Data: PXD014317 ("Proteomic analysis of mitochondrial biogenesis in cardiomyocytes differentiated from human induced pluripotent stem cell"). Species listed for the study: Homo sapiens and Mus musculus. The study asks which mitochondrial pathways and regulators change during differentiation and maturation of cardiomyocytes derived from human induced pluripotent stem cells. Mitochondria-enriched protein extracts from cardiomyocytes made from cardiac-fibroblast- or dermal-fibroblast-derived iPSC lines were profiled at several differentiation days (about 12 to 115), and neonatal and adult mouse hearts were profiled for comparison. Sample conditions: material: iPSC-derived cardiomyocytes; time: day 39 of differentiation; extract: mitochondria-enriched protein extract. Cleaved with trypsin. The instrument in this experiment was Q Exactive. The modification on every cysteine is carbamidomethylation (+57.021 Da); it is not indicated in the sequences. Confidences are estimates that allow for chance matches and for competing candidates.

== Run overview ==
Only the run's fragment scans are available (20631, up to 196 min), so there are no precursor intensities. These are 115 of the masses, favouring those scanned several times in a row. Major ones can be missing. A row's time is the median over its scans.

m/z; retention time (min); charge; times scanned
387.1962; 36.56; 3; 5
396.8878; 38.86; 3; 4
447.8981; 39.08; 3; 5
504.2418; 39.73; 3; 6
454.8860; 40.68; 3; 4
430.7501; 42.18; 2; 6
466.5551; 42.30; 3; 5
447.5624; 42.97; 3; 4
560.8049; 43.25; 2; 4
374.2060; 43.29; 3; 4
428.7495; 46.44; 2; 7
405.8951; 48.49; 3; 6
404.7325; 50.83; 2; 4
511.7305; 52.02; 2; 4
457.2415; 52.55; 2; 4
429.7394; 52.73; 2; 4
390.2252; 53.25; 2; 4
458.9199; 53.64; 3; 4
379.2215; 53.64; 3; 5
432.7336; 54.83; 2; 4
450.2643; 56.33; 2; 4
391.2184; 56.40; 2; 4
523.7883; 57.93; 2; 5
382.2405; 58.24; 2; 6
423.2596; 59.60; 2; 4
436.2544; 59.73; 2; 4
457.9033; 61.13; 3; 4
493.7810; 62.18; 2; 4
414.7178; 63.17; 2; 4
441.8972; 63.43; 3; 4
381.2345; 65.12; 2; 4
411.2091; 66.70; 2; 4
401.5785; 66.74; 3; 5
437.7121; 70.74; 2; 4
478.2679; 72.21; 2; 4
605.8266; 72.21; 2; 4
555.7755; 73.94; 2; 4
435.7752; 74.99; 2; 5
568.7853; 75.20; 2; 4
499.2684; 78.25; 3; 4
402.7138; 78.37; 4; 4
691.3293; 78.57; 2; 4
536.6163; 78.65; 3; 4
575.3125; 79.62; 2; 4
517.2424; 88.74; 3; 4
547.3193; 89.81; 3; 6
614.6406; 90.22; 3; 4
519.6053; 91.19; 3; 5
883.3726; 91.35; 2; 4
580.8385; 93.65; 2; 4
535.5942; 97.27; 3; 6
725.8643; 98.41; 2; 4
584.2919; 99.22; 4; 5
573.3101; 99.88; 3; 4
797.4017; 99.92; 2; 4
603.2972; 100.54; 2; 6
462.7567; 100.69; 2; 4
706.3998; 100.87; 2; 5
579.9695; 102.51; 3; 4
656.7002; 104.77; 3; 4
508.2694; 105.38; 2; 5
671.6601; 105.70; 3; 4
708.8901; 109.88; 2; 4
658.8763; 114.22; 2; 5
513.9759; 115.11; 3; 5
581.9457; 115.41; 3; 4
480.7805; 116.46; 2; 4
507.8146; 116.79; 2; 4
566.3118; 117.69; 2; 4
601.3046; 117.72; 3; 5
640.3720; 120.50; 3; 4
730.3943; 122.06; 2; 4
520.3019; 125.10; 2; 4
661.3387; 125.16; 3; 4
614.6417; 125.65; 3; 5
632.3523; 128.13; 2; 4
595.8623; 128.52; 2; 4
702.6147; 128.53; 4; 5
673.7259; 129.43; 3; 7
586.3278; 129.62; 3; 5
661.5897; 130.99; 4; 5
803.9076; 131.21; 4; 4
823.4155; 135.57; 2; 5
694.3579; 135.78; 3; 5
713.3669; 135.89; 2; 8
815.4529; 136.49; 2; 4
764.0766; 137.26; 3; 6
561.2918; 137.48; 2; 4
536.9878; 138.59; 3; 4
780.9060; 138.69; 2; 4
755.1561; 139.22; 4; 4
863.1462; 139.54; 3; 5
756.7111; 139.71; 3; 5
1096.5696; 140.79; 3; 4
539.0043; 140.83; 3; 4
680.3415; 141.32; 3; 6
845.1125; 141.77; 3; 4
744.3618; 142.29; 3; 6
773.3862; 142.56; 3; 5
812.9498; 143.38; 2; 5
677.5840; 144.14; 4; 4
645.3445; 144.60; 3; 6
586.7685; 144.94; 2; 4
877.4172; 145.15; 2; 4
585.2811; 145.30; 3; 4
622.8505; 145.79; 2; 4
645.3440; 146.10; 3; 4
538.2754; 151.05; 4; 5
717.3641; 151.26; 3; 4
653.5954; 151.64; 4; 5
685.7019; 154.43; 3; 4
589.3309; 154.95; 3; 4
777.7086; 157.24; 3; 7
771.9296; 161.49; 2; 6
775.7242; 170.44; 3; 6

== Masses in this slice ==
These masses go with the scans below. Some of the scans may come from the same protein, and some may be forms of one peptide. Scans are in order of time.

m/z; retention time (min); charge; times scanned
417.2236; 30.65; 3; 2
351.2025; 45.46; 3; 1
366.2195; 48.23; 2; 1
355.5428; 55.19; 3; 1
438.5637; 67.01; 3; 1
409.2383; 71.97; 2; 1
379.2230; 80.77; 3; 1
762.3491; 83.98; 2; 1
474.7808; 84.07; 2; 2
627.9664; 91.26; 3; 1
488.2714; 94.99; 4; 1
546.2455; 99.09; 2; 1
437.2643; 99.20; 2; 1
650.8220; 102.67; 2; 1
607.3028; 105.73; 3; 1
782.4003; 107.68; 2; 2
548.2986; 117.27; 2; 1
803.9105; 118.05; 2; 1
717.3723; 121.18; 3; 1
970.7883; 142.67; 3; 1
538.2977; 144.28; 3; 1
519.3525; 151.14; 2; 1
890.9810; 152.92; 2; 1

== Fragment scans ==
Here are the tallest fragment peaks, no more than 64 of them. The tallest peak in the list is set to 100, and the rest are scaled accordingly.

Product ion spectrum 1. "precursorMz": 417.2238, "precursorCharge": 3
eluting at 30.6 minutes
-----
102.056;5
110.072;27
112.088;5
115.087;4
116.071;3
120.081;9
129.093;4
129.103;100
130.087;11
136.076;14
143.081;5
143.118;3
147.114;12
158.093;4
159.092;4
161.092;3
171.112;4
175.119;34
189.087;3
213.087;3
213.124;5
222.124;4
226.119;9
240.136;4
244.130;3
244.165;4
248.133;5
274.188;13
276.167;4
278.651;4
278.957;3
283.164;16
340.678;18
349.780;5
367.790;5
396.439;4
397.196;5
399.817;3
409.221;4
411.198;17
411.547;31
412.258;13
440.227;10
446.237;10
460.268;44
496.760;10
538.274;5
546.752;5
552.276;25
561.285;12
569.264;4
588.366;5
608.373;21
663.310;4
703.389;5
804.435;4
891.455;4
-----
Leading candidate: KETSTDKWVR
Estimated confidence: high
From: Titin (TTN, Q8WZ42)
Assignments: 175.119 is y1, 274.188 is y2, 460.268 is y3, 588.366 is y4, 703.389 is y5, 804.435 is y6, 446.237 is y7²⁺, 496.760 is y8²⁺, 561.285 is y9²⁺, 538.274 is b9²⁺, 158.093 is y1-NH3, 222.124 is y3-NH3²⁺, 552.276 is y9-H2O²⁺, 240.136 is b2-H2O, 411.547 is precursor-NH3³⁺, 102.056 is immonium E, 112.088 is immonium R-NH3, 159.092 is immonium W

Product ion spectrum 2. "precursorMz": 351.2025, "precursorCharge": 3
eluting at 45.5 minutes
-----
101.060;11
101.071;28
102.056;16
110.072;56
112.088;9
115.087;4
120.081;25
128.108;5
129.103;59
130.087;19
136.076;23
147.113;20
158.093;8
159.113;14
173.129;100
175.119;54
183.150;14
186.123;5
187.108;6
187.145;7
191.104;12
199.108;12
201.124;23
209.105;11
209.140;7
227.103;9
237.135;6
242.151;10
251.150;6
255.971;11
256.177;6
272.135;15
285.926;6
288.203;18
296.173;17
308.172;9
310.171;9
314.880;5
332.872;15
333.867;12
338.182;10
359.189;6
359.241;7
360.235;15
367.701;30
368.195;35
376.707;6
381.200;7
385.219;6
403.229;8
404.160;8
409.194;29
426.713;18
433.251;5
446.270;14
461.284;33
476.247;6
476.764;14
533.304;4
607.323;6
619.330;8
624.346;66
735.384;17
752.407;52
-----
Leading candidate: VSLQYTGKR
Estimated confidence: high
From: Titin (TTN, Q8WZ42)
Assignments: 175.119 is y1, 360.235 is y3, 461.284 is y4, 624.346 is y5, 752.407 is y6, 376.707 is y6²⁺, 433.251 is y7²⁺, 476.764 is y8²⁺, 187.108 is b2, 158.093 is y1-NH3, 607.323 is y5-NH3, 735.384 is y6-NH3, 367.701 is y6-H2O²⁺, 368.195 is y6-NH3²⁺, 159.113 is a2, 101.071 is immonium Q, 112.088 is immonium R-NH3, 136.076 is immonium Y

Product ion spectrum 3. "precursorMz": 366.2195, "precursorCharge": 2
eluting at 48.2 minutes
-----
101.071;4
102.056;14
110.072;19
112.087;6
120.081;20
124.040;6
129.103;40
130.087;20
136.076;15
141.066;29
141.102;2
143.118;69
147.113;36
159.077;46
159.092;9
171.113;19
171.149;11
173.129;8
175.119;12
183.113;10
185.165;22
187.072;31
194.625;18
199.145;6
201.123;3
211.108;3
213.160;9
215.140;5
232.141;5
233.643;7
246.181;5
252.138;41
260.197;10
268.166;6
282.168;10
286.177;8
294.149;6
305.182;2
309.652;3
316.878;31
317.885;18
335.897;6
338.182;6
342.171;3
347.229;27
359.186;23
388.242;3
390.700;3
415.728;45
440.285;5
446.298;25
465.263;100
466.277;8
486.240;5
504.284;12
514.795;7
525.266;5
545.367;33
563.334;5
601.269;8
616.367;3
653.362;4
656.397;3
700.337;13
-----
Leading candidate: GEVVSIK
Estimated confidence: fairly high
From: Titin (TTN, Q8WZ42)
Assignments: 147.113 is y1, 260.197 is y2, 347.229 is y3, 446.298 is y4, 545.367 is y5, 187.072 is b2, 129.103 is y1-H2O, 130.087 is y1-NH3, 215.140 is y4-NH3²⁺, 656.397 is y6-H2O, 159.077 is a2, 268.166 is internal VVS-H2O, 286.177 is internal VVS, 102.056 is immonium E

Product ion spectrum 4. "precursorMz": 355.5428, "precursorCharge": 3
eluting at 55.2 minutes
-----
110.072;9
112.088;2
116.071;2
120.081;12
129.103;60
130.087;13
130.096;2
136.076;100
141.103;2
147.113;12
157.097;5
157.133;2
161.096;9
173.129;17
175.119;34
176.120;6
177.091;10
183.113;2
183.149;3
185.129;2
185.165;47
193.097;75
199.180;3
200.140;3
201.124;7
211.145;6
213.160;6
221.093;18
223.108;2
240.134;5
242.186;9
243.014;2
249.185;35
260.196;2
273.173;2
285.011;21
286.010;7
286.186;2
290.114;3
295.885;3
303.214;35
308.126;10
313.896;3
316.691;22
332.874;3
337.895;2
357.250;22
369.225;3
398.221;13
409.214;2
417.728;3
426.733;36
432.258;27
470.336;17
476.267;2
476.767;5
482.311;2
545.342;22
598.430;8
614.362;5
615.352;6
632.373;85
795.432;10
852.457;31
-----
Leading candidate: IVGYSIEKR
Estimated confidence: high
From: Titin (TTN, Q8WZ42)
Assignments: 175.119 is y1, 303.214 is y2, 432.258 is y3, 545.342 is y4, 273.173 is y4²⁺, 632.373 is y5, 316.691 is y5²⁺, 795.432 is y6, 398.221 is y6²⁺, 852.457 is y7, 426.733 is y7²⁺, 476.267 is y8²⁺, 213.160 is b2, 286.186 is y2-NH3, 614.362 is y5-H2O, 417.728 is y7-H2O²⁺, 615.352 is b6-H2O, 185.165 is a2, 242.186 is a3, 129.103 is internal VG-CO, 157.097 is internal VG, 173.129 is internal SI-CO, 183.113 is internal SI-H2O, 193.097 is internal GY-CO, 201.124 is internal SI, 221.093 is internal GY, 290.114 is internal GYS-H2O, 308.126 is internal GYS, 112.088 is immonium R-NH3, 136.076 is immonium Y

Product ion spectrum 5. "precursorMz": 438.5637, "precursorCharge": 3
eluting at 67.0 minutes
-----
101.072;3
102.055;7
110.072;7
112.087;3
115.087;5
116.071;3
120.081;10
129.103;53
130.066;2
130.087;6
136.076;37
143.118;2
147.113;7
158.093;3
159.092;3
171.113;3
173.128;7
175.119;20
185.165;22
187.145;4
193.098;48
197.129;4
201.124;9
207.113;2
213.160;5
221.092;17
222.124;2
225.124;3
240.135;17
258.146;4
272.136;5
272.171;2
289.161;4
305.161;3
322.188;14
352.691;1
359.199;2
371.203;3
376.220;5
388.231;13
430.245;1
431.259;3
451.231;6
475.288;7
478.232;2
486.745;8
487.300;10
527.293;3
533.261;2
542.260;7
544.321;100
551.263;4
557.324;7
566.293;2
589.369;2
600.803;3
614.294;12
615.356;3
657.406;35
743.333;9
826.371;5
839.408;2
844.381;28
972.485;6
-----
Leading candidate: LVEKTEYEFR
Estimated confidence: high
From: Titin (TTN, Q8WZ42)
Assignments: 175.119 is y1, 322.188 is y2, 451.231 is y3, 614.294 is y4, 743.333 is y5, 844.381 is y6, 972.485 is y7, 486.745 is y7²⁺, 551.263 is y8²⁺, 600.803 is y9²⁺, 213.160 is b2, 158.093 is y1-NH3, 305.161 is y2-NH3, 826.371 is y6-H2O, 478.232 is y7-NH3²⁺, 542.260 is y8-H2O²⁺, 185.165 is a2, 102.055 is immonium E, 112.087 is immonium R-NH3, 120.081 is immonium F, 136.076 is immonium Y

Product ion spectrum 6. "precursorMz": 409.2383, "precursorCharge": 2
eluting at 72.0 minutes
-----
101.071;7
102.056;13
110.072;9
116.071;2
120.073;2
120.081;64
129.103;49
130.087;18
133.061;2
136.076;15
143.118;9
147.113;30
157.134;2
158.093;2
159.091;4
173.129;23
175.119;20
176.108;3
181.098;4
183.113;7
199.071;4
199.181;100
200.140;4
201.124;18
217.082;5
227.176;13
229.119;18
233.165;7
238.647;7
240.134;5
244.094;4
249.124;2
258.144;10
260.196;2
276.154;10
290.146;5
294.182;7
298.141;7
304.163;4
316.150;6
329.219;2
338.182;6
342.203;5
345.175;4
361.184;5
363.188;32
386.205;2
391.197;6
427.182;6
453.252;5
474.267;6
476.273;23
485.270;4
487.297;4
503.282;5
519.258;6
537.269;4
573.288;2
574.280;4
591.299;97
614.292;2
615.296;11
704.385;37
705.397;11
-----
Leading candidate: LIDLSEK
Estimated confidence: fairly high
Also possible: LIDISEK (very low)
The I/L forms fit the peaks equally well.
From: Titin (TTN, Q8WZ42) (or a close relative)
Assignments, taking the likeliest candidate: 147.113 is y1, 276.154 is y2, 363.188 is y3, 476.273 is y4, 591.299 is y5, 704.385 is y6, 227.176 is b2, 342.203 is b3, 129.103 is y1-H2O, 130.087 is y1-NH3, 258.144 is y2-H2O, 345.175 is y3-H2O, 573.288 is y5-H2O, 199.181 is a2, 173.129 is internal LS-CO, 183.113 is internal LS-H2O, 199.071 is internal SE-H2O, 201.124 is internal LS, 217.082 is internal SE, 229.119 is internal ID, 298.141 is internal DLS-H2O, 316.150 is internal DLS, 102.056 is immonium E

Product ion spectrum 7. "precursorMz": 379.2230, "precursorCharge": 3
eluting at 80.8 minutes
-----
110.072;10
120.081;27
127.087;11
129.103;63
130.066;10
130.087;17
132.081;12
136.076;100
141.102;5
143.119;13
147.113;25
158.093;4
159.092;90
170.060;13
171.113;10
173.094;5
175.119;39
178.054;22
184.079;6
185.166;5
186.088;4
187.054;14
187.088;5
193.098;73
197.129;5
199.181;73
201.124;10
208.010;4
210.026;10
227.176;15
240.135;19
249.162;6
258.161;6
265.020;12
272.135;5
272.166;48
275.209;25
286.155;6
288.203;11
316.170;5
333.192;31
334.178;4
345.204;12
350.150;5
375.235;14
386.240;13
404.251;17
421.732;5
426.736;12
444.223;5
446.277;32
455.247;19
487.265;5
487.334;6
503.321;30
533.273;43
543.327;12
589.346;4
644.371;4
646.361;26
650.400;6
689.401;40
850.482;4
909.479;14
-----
Leading candidate: IIGYWVEKK
Estimated confidence: high
From: Titin (TTN, Q8WZ42)
Assignments: 147.113 is y1, 275.209 is y2, 404.251 is y3, 503.321 is y4, 689.401 is y5, 345.204 is y5²⁺, 426.736 is y6²⁺, 909.479 is y7, 455.247 is y7²⁺, 227.176 is b2, 129.103 is y1-H2O, 130.087 is y1-NH3, 386.240 is y3-H2O, 199.181 is a2, 143.119 is internal IG-CO, 171.113 is internal IG, 258.161 is internal WV-CO, 286.155 is internal WV, 334.178 is internal IGY, 350.150 is internal YW, 136.076 is immonium Y, 159.092 is immonium W

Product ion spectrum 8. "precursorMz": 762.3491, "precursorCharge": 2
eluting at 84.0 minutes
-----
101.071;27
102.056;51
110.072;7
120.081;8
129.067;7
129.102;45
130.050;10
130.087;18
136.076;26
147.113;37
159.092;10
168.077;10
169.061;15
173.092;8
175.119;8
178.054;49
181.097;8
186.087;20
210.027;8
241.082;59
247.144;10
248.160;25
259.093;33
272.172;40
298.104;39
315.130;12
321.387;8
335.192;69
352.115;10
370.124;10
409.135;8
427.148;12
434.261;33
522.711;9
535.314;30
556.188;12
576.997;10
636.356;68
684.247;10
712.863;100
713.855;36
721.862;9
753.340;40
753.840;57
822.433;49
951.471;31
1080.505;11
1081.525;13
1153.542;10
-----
Leading candidate: QGEEEEWTTVSTK
Estimated confidence: high
From: Titin (TTN, Q8WZ42)
Assignments: 147.113 is y1, 248.160 is y2, 335.192 is y3, 434.261 is y4, 535.314 is y5, 636.356 is y6, 822.433 is y7, 951.471 is y8, 1080.505 is y9, 186.087 is b2, 315.130 is b3, 129.102 is y1-H2O, 130.087 is y1-NH3, 168.077 is b2-H2O, 169.061 is b2-NH3, 298.104 is b3-NH3, 427.148 is b4-NH3, 556.188 is b5-NH3, 684.247 is b6-H2O, 101.071 is a1, 753.340 is precursor-H2O²⁺, 753.840 is precursor-NH3²⁺, 241.082 is internal EE-H2O, 259.093 is internal EE, 102.056 is immonium E, 159.092 is immonium W

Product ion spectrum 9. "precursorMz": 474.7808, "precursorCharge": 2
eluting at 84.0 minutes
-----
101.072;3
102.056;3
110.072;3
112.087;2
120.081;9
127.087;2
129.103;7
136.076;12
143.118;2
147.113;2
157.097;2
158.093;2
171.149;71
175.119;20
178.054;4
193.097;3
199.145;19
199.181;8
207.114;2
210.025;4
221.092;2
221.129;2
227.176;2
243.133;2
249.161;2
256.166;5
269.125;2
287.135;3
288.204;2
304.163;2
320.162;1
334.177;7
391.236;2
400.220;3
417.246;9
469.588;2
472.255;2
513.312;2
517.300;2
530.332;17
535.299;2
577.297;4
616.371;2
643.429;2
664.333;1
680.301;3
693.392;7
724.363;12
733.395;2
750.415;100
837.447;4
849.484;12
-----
Leading candidate: VVGYIIER
Estimated confidence: high
From: Titin (TTN, Q8WZ42)
Assignments: 175.119 is y1, 304.163 is y2, 417.246 is y3, 530.332 is y4, 693.392 is y5, 750.415 is y6, 849.484 is y7, 199.145 is b2, 256.166 is b3, 158.093 is y1-NH3, 287.135 is y2-NH3, 400.220 is y3-NH3, 733.395 is y6-NH3, 171.149 is a2, 129.103 is internal VG-CO, 157.097 is internal VG, 193.097 is internal GY-CO, 199.181 is internal II-CO, 221.092 is internal GY, 227.176 is internal II, 243.133 is internal IE, 320.162 is internal VGY, 334.177 is internal GYI, 102.056 is immonium E, 112.087 is immonium R-NH3, 136.076 is immonium Y

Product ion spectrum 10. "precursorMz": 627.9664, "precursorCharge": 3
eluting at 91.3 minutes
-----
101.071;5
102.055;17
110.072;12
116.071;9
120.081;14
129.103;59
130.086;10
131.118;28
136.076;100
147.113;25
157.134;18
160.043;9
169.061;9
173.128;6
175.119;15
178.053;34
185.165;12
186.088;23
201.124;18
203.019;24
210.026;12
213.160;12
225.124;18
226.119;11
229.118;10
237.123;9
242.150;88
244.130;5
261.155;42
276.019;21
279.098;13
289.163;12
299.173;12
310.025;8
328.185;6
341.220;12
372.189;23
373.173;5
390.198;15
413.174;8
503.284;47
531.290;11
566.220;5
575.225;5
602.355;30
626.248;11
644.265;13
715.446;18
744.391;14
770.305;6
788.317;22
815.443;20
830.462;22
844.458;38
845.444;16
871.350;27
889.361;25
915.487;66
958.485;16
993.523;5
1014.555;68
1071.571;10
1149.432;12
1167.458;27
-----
Leading candidate: EADRGDSGTYDLVLENK
Estimated confidence: high
From: Titin (TTN, Q8WZ42)
Assignments: 147.113 is y1, 261.155 is y2, 390.198 is y3, 503.284 is y4, 602.355 is y5, 830.462 is y7, 993.523 is y8, 644.265 is b6, 788.317 is b8, 889.361 is b9, 1167.458 is b11, 129.103 is y1-H2O, 130.086 is y1-NH3, 244.130 is y2-NH3, 372.189 is y3-H2O, 373.173 is y3-NH3, 626.248 is b6-H2O, 770.305 is b8-H2O, 871.350 is b9-H2O, 1149.432 is b11-H2O, 575.225 is b11-H2O²⁺, 102.055 is a1, 328.185 is internal DLV, 136.076 is immonium Y

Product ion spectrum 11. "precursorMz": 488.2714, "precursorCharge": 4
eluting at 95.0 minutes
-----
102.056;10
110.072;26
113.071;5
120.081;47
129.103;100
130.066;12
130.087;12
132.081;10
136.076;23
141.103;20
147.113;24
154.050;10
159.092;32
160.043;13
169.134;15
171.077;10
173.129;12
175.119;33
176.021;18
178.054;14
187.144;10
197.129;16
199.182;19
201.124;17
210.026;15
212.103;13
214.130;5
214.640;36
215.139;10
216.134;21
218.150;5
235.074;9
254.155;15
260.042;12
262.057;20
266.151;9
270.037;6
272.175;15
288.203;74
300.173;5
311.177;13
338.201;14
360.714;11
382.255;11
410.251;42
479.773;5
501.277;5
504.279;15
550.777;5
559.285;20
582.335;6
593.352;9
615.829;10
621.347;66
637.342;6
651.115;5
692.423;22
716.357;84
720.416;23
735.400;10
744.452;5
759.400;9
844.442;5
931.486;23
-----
Leading candidate: GRPVPNVLWSKPDTDLR
Estimated confidence: high
From: Titin (TTN, Q8WZ42)
Assignments: 175.119 is y1, 288.203 is y2, 504.279 is y4, 716.357 is y6, 931.486 is y8, 559.285 is y9²⁺, 615.829 is y10²⁺, 214.130 is b2, 410.251 is b4, 254.155 is b5²⁺, 621.347 is b6, 720.416 is b7, 360.714 is b7²⁺, 550.777 is y9-NH3²⁺, 382.255 is a4, 593.352 is a6, 692.423 is a7, 159.092 is immonium W

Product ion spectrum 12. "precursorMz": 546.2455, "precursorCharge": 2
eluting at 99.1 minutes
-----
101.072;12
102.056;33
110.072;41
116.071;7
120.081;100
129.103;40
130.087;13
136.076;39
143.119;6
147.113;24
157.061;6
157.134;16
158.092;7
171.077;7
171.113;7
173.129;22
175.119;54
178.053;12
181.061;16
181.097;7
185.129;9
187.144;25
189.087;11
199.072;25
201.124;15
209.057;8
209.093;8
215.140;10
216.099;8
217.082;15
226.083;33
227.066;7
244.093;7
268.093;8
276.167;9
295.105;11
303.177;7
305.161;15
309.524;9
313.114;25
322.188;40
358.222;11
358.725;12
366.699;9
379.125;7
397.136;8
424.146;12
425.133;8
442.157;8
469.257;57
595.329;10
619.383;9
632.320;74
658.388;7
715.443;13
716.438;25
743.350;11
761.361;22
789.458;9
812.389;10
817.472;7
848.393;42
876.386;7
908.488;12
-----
Leading candidate: ENSEYFFR
Estimated confidence: high
From: Titin (TTN, Q8WZ42)
Assignments: 175.119 is y1, 322.188 is y2, 469.257 is y3, 632.320 is y4, 761.361 is y5, 848.393 is y6, 244.093 is b2, 158.092 is y1-NH3, 305.161 is y2-NH3, 743.350 is y5-H2O, 226.083 is b2-H2O, 227.066 is b2-NH3, 313.114 is b3-H2O, 442.157 is b4-H2O, 102.056 is a1, 216.099 is a2, 189.087 is internal SE-CO, 199.072 is internal SE-H2O, 217.082 is internal SE, 120.081 is immonium F, 136.076 is immonium Y

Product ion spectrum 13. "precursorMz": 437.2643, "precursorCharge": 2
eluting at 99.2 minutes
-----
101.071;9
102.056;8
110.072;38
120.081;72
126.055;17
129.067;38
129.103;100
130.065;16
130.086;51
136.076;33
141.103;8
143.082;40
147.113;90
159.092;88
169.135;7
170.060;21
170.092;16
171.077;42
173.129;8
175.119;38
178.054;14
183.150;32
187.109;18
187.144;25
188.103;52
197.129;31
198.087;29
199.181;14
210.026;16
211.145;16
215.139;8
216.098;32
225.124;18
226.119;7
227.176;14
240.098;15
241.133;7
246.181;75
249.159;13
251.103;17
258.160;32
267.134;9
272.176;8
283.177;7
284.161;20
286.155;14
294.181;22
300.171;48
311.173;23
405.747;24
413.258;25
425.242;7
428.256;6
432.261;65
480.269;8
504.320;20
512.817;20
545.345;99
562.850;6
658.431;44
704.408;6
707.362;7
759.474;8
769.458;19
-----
Leading candidate: NTILWVK
Estimated confidence: high
From: Titin (TTN, Q8WZ42)
Assignments: 147.113 is y1, 246.181 is y2, 432.261 is y3, 545.345 is y4, 658.431 is y5, 759.474 is y6, 216.098 is b2, 129.103 is y1-H2O, 130.086 is y1-NH3, 198.087 is b2-H2O, 311.173 is b3-H2O, 425.242 is b4-NH3, 188.103 is a2, 428.256 is precursor-H2O²⁺, 413.258 is internal ILW, 159.092 is immonium W

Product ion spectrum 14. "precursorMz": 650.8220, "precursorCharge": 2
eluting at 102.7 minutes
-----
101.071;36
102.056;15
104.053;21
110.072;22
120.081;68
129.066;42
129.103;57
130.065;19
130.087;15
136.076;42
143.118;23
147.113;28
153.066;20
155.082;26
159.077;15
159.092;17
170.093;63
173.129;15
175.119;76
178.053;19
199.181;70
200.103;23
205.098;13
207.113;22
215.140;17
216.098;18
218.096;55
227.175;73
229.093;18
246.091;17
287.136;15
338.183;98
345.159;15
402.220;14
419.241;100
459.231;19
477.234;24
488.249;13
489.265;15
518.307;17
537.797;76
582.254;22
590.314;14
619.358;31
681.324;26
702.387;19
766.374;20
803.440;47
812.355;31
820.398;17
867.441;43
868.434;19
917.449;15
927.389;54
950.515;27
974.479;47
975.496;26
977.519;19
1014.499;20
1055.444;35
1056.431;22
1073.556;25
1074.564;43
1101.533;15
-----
Leading candidate: AGASFTM[Oxidation]TVPFR
Estimated confidence: high
From: Titin (TTN, Q8WZ42)
Assignments: 175.119 is y1, 419.241 is y3, 518.307 is y4, 619.358 is y5, 867.441 is y7, 1101.533 is y9, 129.066 is b2, 200.103 is b3, 287.136 is b4, 803.440 is y7-CH4SO, 950.515 is y8-CH4SO, 101.071 is a2, 216.098 is internal GAS, 104.053 is immonium M, 120.081 is immonium F
Probably mixed in: NMQDMVEDYR, 2+, precursor 650.77. Ions: 246.091 is b2, 338.183 is y2, 582.254 is y4, 681.324 is y5, 927.389 is y7, 1055.444 is y8

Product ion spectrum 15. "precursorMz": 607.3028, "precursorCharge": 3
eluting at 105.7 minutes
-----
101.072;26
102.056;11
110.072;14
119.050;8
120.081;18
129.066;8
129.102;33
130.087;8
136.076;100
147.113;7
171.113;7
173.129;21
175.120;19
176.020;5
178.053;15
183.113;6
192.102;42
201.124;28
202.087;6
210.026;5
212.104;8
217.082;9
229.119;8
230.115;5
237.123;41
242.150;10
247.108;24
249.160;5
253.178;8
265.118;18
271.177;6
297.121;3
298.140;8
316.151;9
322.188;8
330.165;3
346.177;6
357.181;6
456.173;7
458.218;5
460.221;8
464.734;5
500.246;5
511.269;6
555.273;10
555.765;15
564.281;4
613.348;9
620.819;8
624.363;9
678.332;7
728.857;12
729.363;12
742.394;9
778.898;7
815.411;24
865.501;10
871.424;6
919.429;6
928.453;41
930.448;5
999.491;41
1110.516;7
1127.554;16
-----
Leading candidate: YTVTDLQAGEEYKFR
Estimated confidence: high
From: Titin (TTN, Q8WZ42)
Assignments: 175.120 is y1, 322.188 is y2, 613.348 is y4, 742.394 is y5, 871.424 is y6, 928.453 is y7, 464.734 is y7²⁺, 999.491 is y8, 500.246 is y8²⁺, 1127.554 is y9, 564.281 is y9²⁺, 620.819 is y10²⁺, 678.332 is y11²⁺, 728.857 is y12²⁺, 265.118 is b2, 1110.516 is y9-NH3, 555.273 is y9-H2O²⁺, 555.765 is y9-NH3²⁺, 247.108 is b2-H2O, 346.177 is b3-H2O, 237.123 is a2, 129.066 is internal AG, 173.129 is internal TV-CO, 183.113 is internal TV-H2O, 201.124 is internal TV, 217.082 is internal TD, 229.119 is internal DL, 242.150 is internal LQ, 298.140 is internal VTD-H2O, 316.151 is internal VTD, 330.165 is internal TDL, 101.072 is immonium Q, 102.056 is immonium E, 120.081 is immonium F, 136.076 is immonium Y, 729.363 is y12²⁺+i

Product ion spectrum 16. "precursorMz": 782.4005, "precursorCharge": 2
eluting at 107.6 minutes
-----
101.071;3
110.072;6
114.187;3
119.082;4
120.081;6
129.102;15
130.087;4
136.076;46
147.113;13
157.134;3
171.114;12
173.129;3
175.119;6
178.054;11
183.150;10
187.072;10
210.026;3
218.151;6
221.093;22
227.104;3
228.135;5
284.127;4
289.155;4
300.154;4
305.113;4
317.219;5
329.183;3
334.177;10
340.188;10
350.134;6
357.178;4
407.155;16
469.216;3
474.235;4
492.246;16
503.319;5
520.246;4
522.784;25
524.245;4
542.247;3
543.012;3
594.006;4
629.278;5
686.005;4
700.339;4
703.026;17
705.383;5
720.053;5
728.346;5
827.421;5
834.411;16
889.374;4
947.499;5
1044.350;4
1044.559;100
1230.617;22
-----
Leading candidate: YGIGEPLESDSVVAK
Estimated confidence: high
From: Titin (TTN, Q8WZ42)
Assignments: 147.113 is y1, 218.151 is y2, 317.219 is y3, 503.319 is y5, 705.383 is y7, 834.411 is y8, 947.499 is y9, 1044.559 is y10, 522.784 is y10²⁺, 1230.617 is y12, 221.093 is b2, 334.177 is b3, 520.246 is b5, 129.102 is y1-H2O, 130.087 is y1-NH3, 492.246 is a5, 171.114 is internal GI, 187.072 is internal GE, 227.104 is internal EP, 228.135 is internal GIG, 284.127 is internal GEP, 300.154 is internal IGE, 340.188 is internal EPL, 357.178 is internal GIGE, 542.247 is internal PLESD, 629.278 is internal PLESDS, 136.076 is immonium Y

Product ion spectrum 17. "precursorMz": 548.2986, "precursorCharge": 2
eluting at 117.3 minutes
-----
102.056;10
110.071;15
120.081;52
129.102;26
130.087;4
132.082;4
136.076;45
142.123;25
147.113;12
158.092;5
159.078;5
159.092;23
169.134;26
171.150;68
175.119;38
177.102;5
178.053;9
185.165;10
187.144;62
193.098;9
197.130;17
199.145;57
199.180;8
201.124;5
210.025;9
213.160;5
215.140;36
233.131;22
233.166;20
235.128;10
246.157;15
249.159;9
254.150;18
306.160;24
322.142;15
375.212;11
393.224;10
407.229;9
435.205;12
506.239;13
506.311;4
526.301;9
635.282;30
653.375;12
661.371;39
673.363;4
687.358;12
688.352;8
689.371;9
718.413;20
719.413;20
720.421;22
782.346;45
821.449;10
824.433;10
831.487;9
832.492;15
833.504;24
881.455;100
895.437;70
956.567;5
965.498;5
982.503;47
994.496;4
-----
Leading candidate: ITGYLLEMR
Estimated confidence: high
From: Titin (TTN, Q8WZ42)
Assignments: 175.119 is y1, 306.160 is y2, 435.205 is y3, 661.371 is y5, 824.433 is y6, 881.455 is y7, 982.503 is y8, 215.140 is b2, 158.092 is y1-NH3, 197.130 is b2-H2O, 254.150 is b3-H2O, 187.144 is a2, 322.142 is internal TGY, 102.056 is immonium E, 136.076 is immonium Y

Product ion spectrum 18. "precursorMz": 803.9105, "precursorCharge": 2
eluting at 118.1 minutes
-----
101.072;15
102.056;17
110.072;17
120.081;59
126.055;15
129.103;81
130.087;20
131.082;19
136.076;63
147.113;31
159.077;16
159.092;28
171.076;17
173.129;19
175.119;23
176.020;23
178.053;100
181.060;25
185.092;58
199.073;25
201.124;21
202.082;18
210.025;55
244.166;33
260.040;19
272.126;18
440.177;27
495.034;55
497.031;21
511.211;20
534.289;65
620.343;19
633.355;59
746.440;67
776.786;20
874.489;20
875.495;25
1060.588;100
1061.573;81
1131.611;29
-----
Leading candidate: ESGTTAWQLVNSSVK
Estimated confidence: high
From: Titin (TTN, Q8WZ42)
Assignments: 147.113 is y1, 534.289 is y5, 633.355 is y6, 746.440 is y7, 874.489 is y8, 1060.588 is y9, 1131.611 is y10, 129.103 is y1-H2O, 130.087 is y1-NH3, 199.073 is b2-H2O, 102.056 is a1, 101.072 is immonium Q, 159.092 is immonium W

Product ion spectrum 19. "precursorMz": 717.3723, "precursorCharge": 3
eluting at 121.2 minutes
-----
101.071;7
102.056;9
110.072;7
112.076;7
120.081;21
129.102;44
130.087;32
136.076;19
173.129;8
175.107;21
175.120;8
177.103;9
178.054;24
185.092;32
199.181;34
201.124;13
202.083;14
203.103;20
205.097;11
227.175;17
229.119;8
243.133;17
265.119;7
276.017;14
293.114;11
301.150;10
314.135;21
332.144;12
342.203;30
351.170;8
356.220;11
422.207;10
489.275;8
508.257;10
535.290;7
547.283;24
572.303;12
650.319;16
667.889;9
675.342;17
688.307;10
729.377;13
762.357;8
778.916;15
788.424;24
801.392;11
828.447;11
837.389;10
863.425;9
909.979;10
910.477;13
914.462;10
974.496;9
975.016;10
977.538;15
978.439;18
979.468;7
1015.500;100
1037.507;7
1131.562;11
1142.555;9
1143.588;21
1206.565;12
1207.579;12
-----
Leading candidate: TTEYVVSNLKPGVNYYFR
Estimated confidence: high
From: Titin (TTN, Q8WZ42)
Assignments: 175.120 is y1, 243.133 is y3²⁺, 762.357 is y5, 1015.500 is y8, 508.257 is y8²⁺, 1143.588 is y9, 572.303 is y9²⁺, 729.377 is y12²⁺, 778.916 is y13²⁺, 828.447 is y14²⁺, 909.979 is y15²⁺, 974.496 is y16²⁺, 203.103 is b2, 332.144 is b3, 185.092 is b2-H2O, 314.135 is b3-H2O, 675.342 is b6-H2O, 175.107 is a2, 301.150 is internal VSN, 102.056 is immonium E, 120.081 is immonium F, 136.076 is immonium Y, 910.477 is y15²⁺+i
Probably mixed in: ILDIDNVDLAM[Oxidation]GK, 2+, precursor 716.87. Ions: 227.175 is b2, 342.203 is b3, 351.170 is y3, 422.207 is y4, 535.290 is y5, 650.319 is y6, 863.425 is y8, 1206.565 is y11

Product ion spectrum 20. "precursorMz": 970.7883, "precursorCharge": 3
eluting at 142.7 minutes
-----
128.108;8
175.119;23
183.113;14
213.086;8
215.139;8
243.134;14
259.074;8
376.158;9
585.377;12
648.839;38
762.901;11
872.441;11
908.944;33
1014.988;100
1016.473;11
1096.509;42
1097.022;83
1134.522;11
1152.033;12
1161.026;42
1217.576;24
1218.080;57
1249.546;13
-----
Leading candidate: VTEM[Oxidation]LEYPDYELDERYQEGIFVR
Estimated confidence: fairly high
From: Titin (TTN, Q8WZ42)
Assignments: 175.119 is y1, 648.839 is y10²⁺, 762.901 is y12²⁺, 908.944 is y14²⁺, 1014.988 is y16²⁺, 1096.509 is y17²⁺, 1161.026 is y18²⁺, 1217.576 is y19²⁺, 1152.033 is y18-H2O²⁺, 183.113 is b2-H2O, 213.086 is internal PD, 215.139 is internal LE-CO, 243.134 is internal LE, 1218.080 is y19²⁺+i

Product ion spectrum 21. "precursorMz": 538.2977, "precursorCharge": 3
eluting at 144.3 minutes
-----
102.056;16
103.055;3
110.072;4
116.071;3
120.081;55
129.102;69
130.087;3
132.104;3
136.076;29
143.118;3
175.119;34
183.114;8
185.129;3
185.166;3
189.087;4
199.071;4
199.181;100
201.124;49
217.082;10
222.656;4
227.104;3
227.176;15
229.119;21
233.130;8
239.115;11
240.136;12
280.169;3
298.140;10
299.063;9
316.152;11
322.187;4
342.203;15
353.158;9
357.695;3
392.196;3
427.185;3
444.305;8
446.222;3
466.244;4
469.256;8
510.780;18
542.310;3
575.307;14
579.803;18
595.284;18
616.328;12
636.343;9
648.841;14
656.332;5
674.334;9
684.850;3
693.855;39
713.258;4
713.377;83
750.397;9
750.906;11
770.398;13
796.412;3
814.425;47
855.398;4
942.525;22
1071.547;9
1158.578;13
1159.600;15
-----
Against scan 6, this peptide measures about 795.41 Da heavier. Shared peaks include scan 6's b2 and b3. Shifted by that mass: that scan's y1 to 942.525 (y7 here).
Leading candidate: LIDLSEKTPFFFR
Estimated confidence: high
From: Titin (TTN, Q8WZ42)
Assignments: 175.119 is y1, 322.187 is y2, 469.256 is y3, 616.328 is y4, 713.377 is y5, 814.425 is y6, 942.525 is y7, 579.803 is y9²⁺, 636.343 is y10²⁺, 693.855 is y11²⁺, 750.397 is y12²⁺, 227.176 is b2, 342.203 is b3, 796.412 is y6-H2O, 684.850 is y11-H2O²⁺, 199.181 is a2, 183.114 is internal LS-H2O, 189.087 is internal SE-CO, 199.071 is internal SE-H2O, 201.124 is internal LS, 217.082 is internal SE, 229.119 is internal ID, 298.140 is internal DLS-H2O, 316.152 is internal DLS, 392.196 is internal PFF, 446.222 is internal SEKT, 102.056 is immonium E, 120.081 is immonium F, 750.906 is y12²⁺+i

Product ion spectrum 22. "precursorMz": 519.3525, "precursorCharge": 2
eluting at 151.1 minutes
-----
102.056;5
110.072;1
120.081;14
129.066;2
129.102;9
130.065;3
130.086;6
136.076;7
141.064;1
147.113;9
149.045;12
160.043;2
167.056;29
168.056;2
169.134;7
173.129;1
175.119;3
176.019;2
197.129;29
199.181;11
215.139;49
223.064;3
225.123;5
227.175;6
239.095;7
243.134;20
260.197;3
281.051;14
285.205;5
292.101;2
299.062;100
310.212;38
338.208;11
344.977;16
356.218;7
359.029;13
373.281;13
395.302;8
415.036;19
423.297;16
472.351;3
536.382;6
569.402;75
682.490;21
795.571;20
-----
Leading candidate: ELLLPVLIK
Estimated confidence: high
From: Titin (TTN, Q8WZ42)
Assignments: 147.113 is y1, 260.197 is y2, 373.281 is y3, 472.351 is y4, 569.402 is y5, 285.205 is y5²⁺, 682.490 is y6, 795.571 is y7, 243.134 is b2, 356.218 is b3, 129.102 is y1-H2O, 130.086 is y1-NH3, 225.123 is b2-H2O, 338.208 is b3-H2O, 102.056 is a1, 215.139 is a2, 310.212 is internal LPV, 423.297 is internal LLPV

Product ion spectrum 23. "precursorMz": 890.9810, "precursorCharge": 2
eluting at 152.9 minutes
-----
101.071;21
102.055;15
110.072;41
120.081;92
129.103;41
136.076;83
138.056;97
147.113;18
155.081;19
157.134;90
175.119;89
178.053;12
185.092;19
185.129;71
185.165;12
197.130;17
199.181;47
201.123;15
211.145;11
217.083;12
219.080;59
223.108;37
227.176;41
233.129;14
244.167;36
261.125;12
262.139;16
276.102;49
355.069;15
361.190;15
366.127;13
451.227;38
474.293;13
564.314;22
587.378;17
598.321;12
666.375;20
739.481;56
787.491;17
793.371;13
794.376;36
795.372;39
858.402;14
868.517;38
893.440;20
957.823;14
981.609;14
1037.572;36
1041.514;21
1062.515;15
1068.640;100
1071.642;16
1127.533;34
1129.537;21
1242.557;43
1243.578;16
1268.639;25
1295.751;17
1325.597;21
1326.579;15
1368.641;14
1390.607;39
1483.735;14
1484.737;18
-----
Leading candidate: AIIDTTESYSLLIVDK
Estimated confidence: high
From: Titin (TTN, Q8WZ42)
Assignments: 147.113 is y1, 262.139 is y2, 474.293 is y4, 587.378 is y5, 787.491 is y7, 1483.735 is y13, 185.129 is b2, 129.103 is y1-H2O, 157.134 is a2, 102.055 is immonium E, 136.076 is immonium Y, 1484.737 is y13+i

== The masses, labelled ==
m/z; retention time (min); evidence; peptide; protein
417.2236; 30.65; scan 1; KETSTDKWVR; TTN
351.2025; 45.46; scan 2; VSLQYTGKR; TTN
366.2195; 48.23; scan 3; GEVVSIK; TTN
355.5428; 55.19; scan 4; IVGYSIEKR; TTN
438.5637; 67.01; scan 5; LVEKTEYEFR; TTN
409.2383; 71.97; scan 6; LIDLSEK; TTN (or a close relative)
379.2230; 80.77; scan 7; IIGYWVEKK; TTN
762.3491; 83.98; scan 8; QGEEEEWTTVSTK; TTN
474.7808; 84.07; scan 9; VVGYIIER; TTN
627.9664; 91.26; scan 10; EADRGDSGTYDLVLENK; TTN
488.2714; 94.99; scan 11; GRPVPNVLWSKPDTDLR; TTN
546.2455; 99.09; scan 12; ENSEYFFR; TTN
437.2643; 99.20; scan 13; NTILWVK; TTN
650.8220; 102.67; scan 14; AGASFTM[Oxidation]TVPFR; TTN
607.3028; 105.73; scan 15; YTVTDLQAGEEYKFR; TTN
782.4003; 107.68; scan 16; YGIGEPLESDSVVAK; TTN
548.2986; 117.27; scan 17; ITGYLLEMR; TTN
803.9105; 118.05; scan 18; ESGTTAWQLVNSSVK; TTN
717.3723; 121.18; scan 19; TTEYVVSNLKPGVNYYFR; TTN
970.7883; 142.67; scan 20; VTEM[Oxidation]LEYPDYELDERYQEGIFVR; TTN
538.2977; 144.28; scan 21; LIDLSEKTPFFFR; TTN
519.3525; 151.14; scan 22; ELLLPVLIK; TTN
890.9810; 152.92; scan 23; AIIDTTESYSLLIVDK; TTN

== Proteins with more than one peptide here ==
- Scans 1, 2, 3, 4, 5, 6, 7, 8, 9, 10, 11, 12, 13, 14, 15, 16, 17, 18, 19, 20, 21, 22 and 23: 23 peptides of Titin (TTN, Q8WZ42). These scans cover residues 27127-27155, 27366-27373, 27387-27395, 27973-27987, 28134-28146, 28151-28168, 28353-28365, 28813-28821, 29240-29254, 29504-29512, 29535-29544, 29709-29723, 29799-29807, 29810-29816, 29897-29904, 30021-30029, 30418-30433, 31054-31076, 31123-31139, 31296-31305 and 31969-31975 of its 34350 residues. 1 of the peptides could also come from a close relative.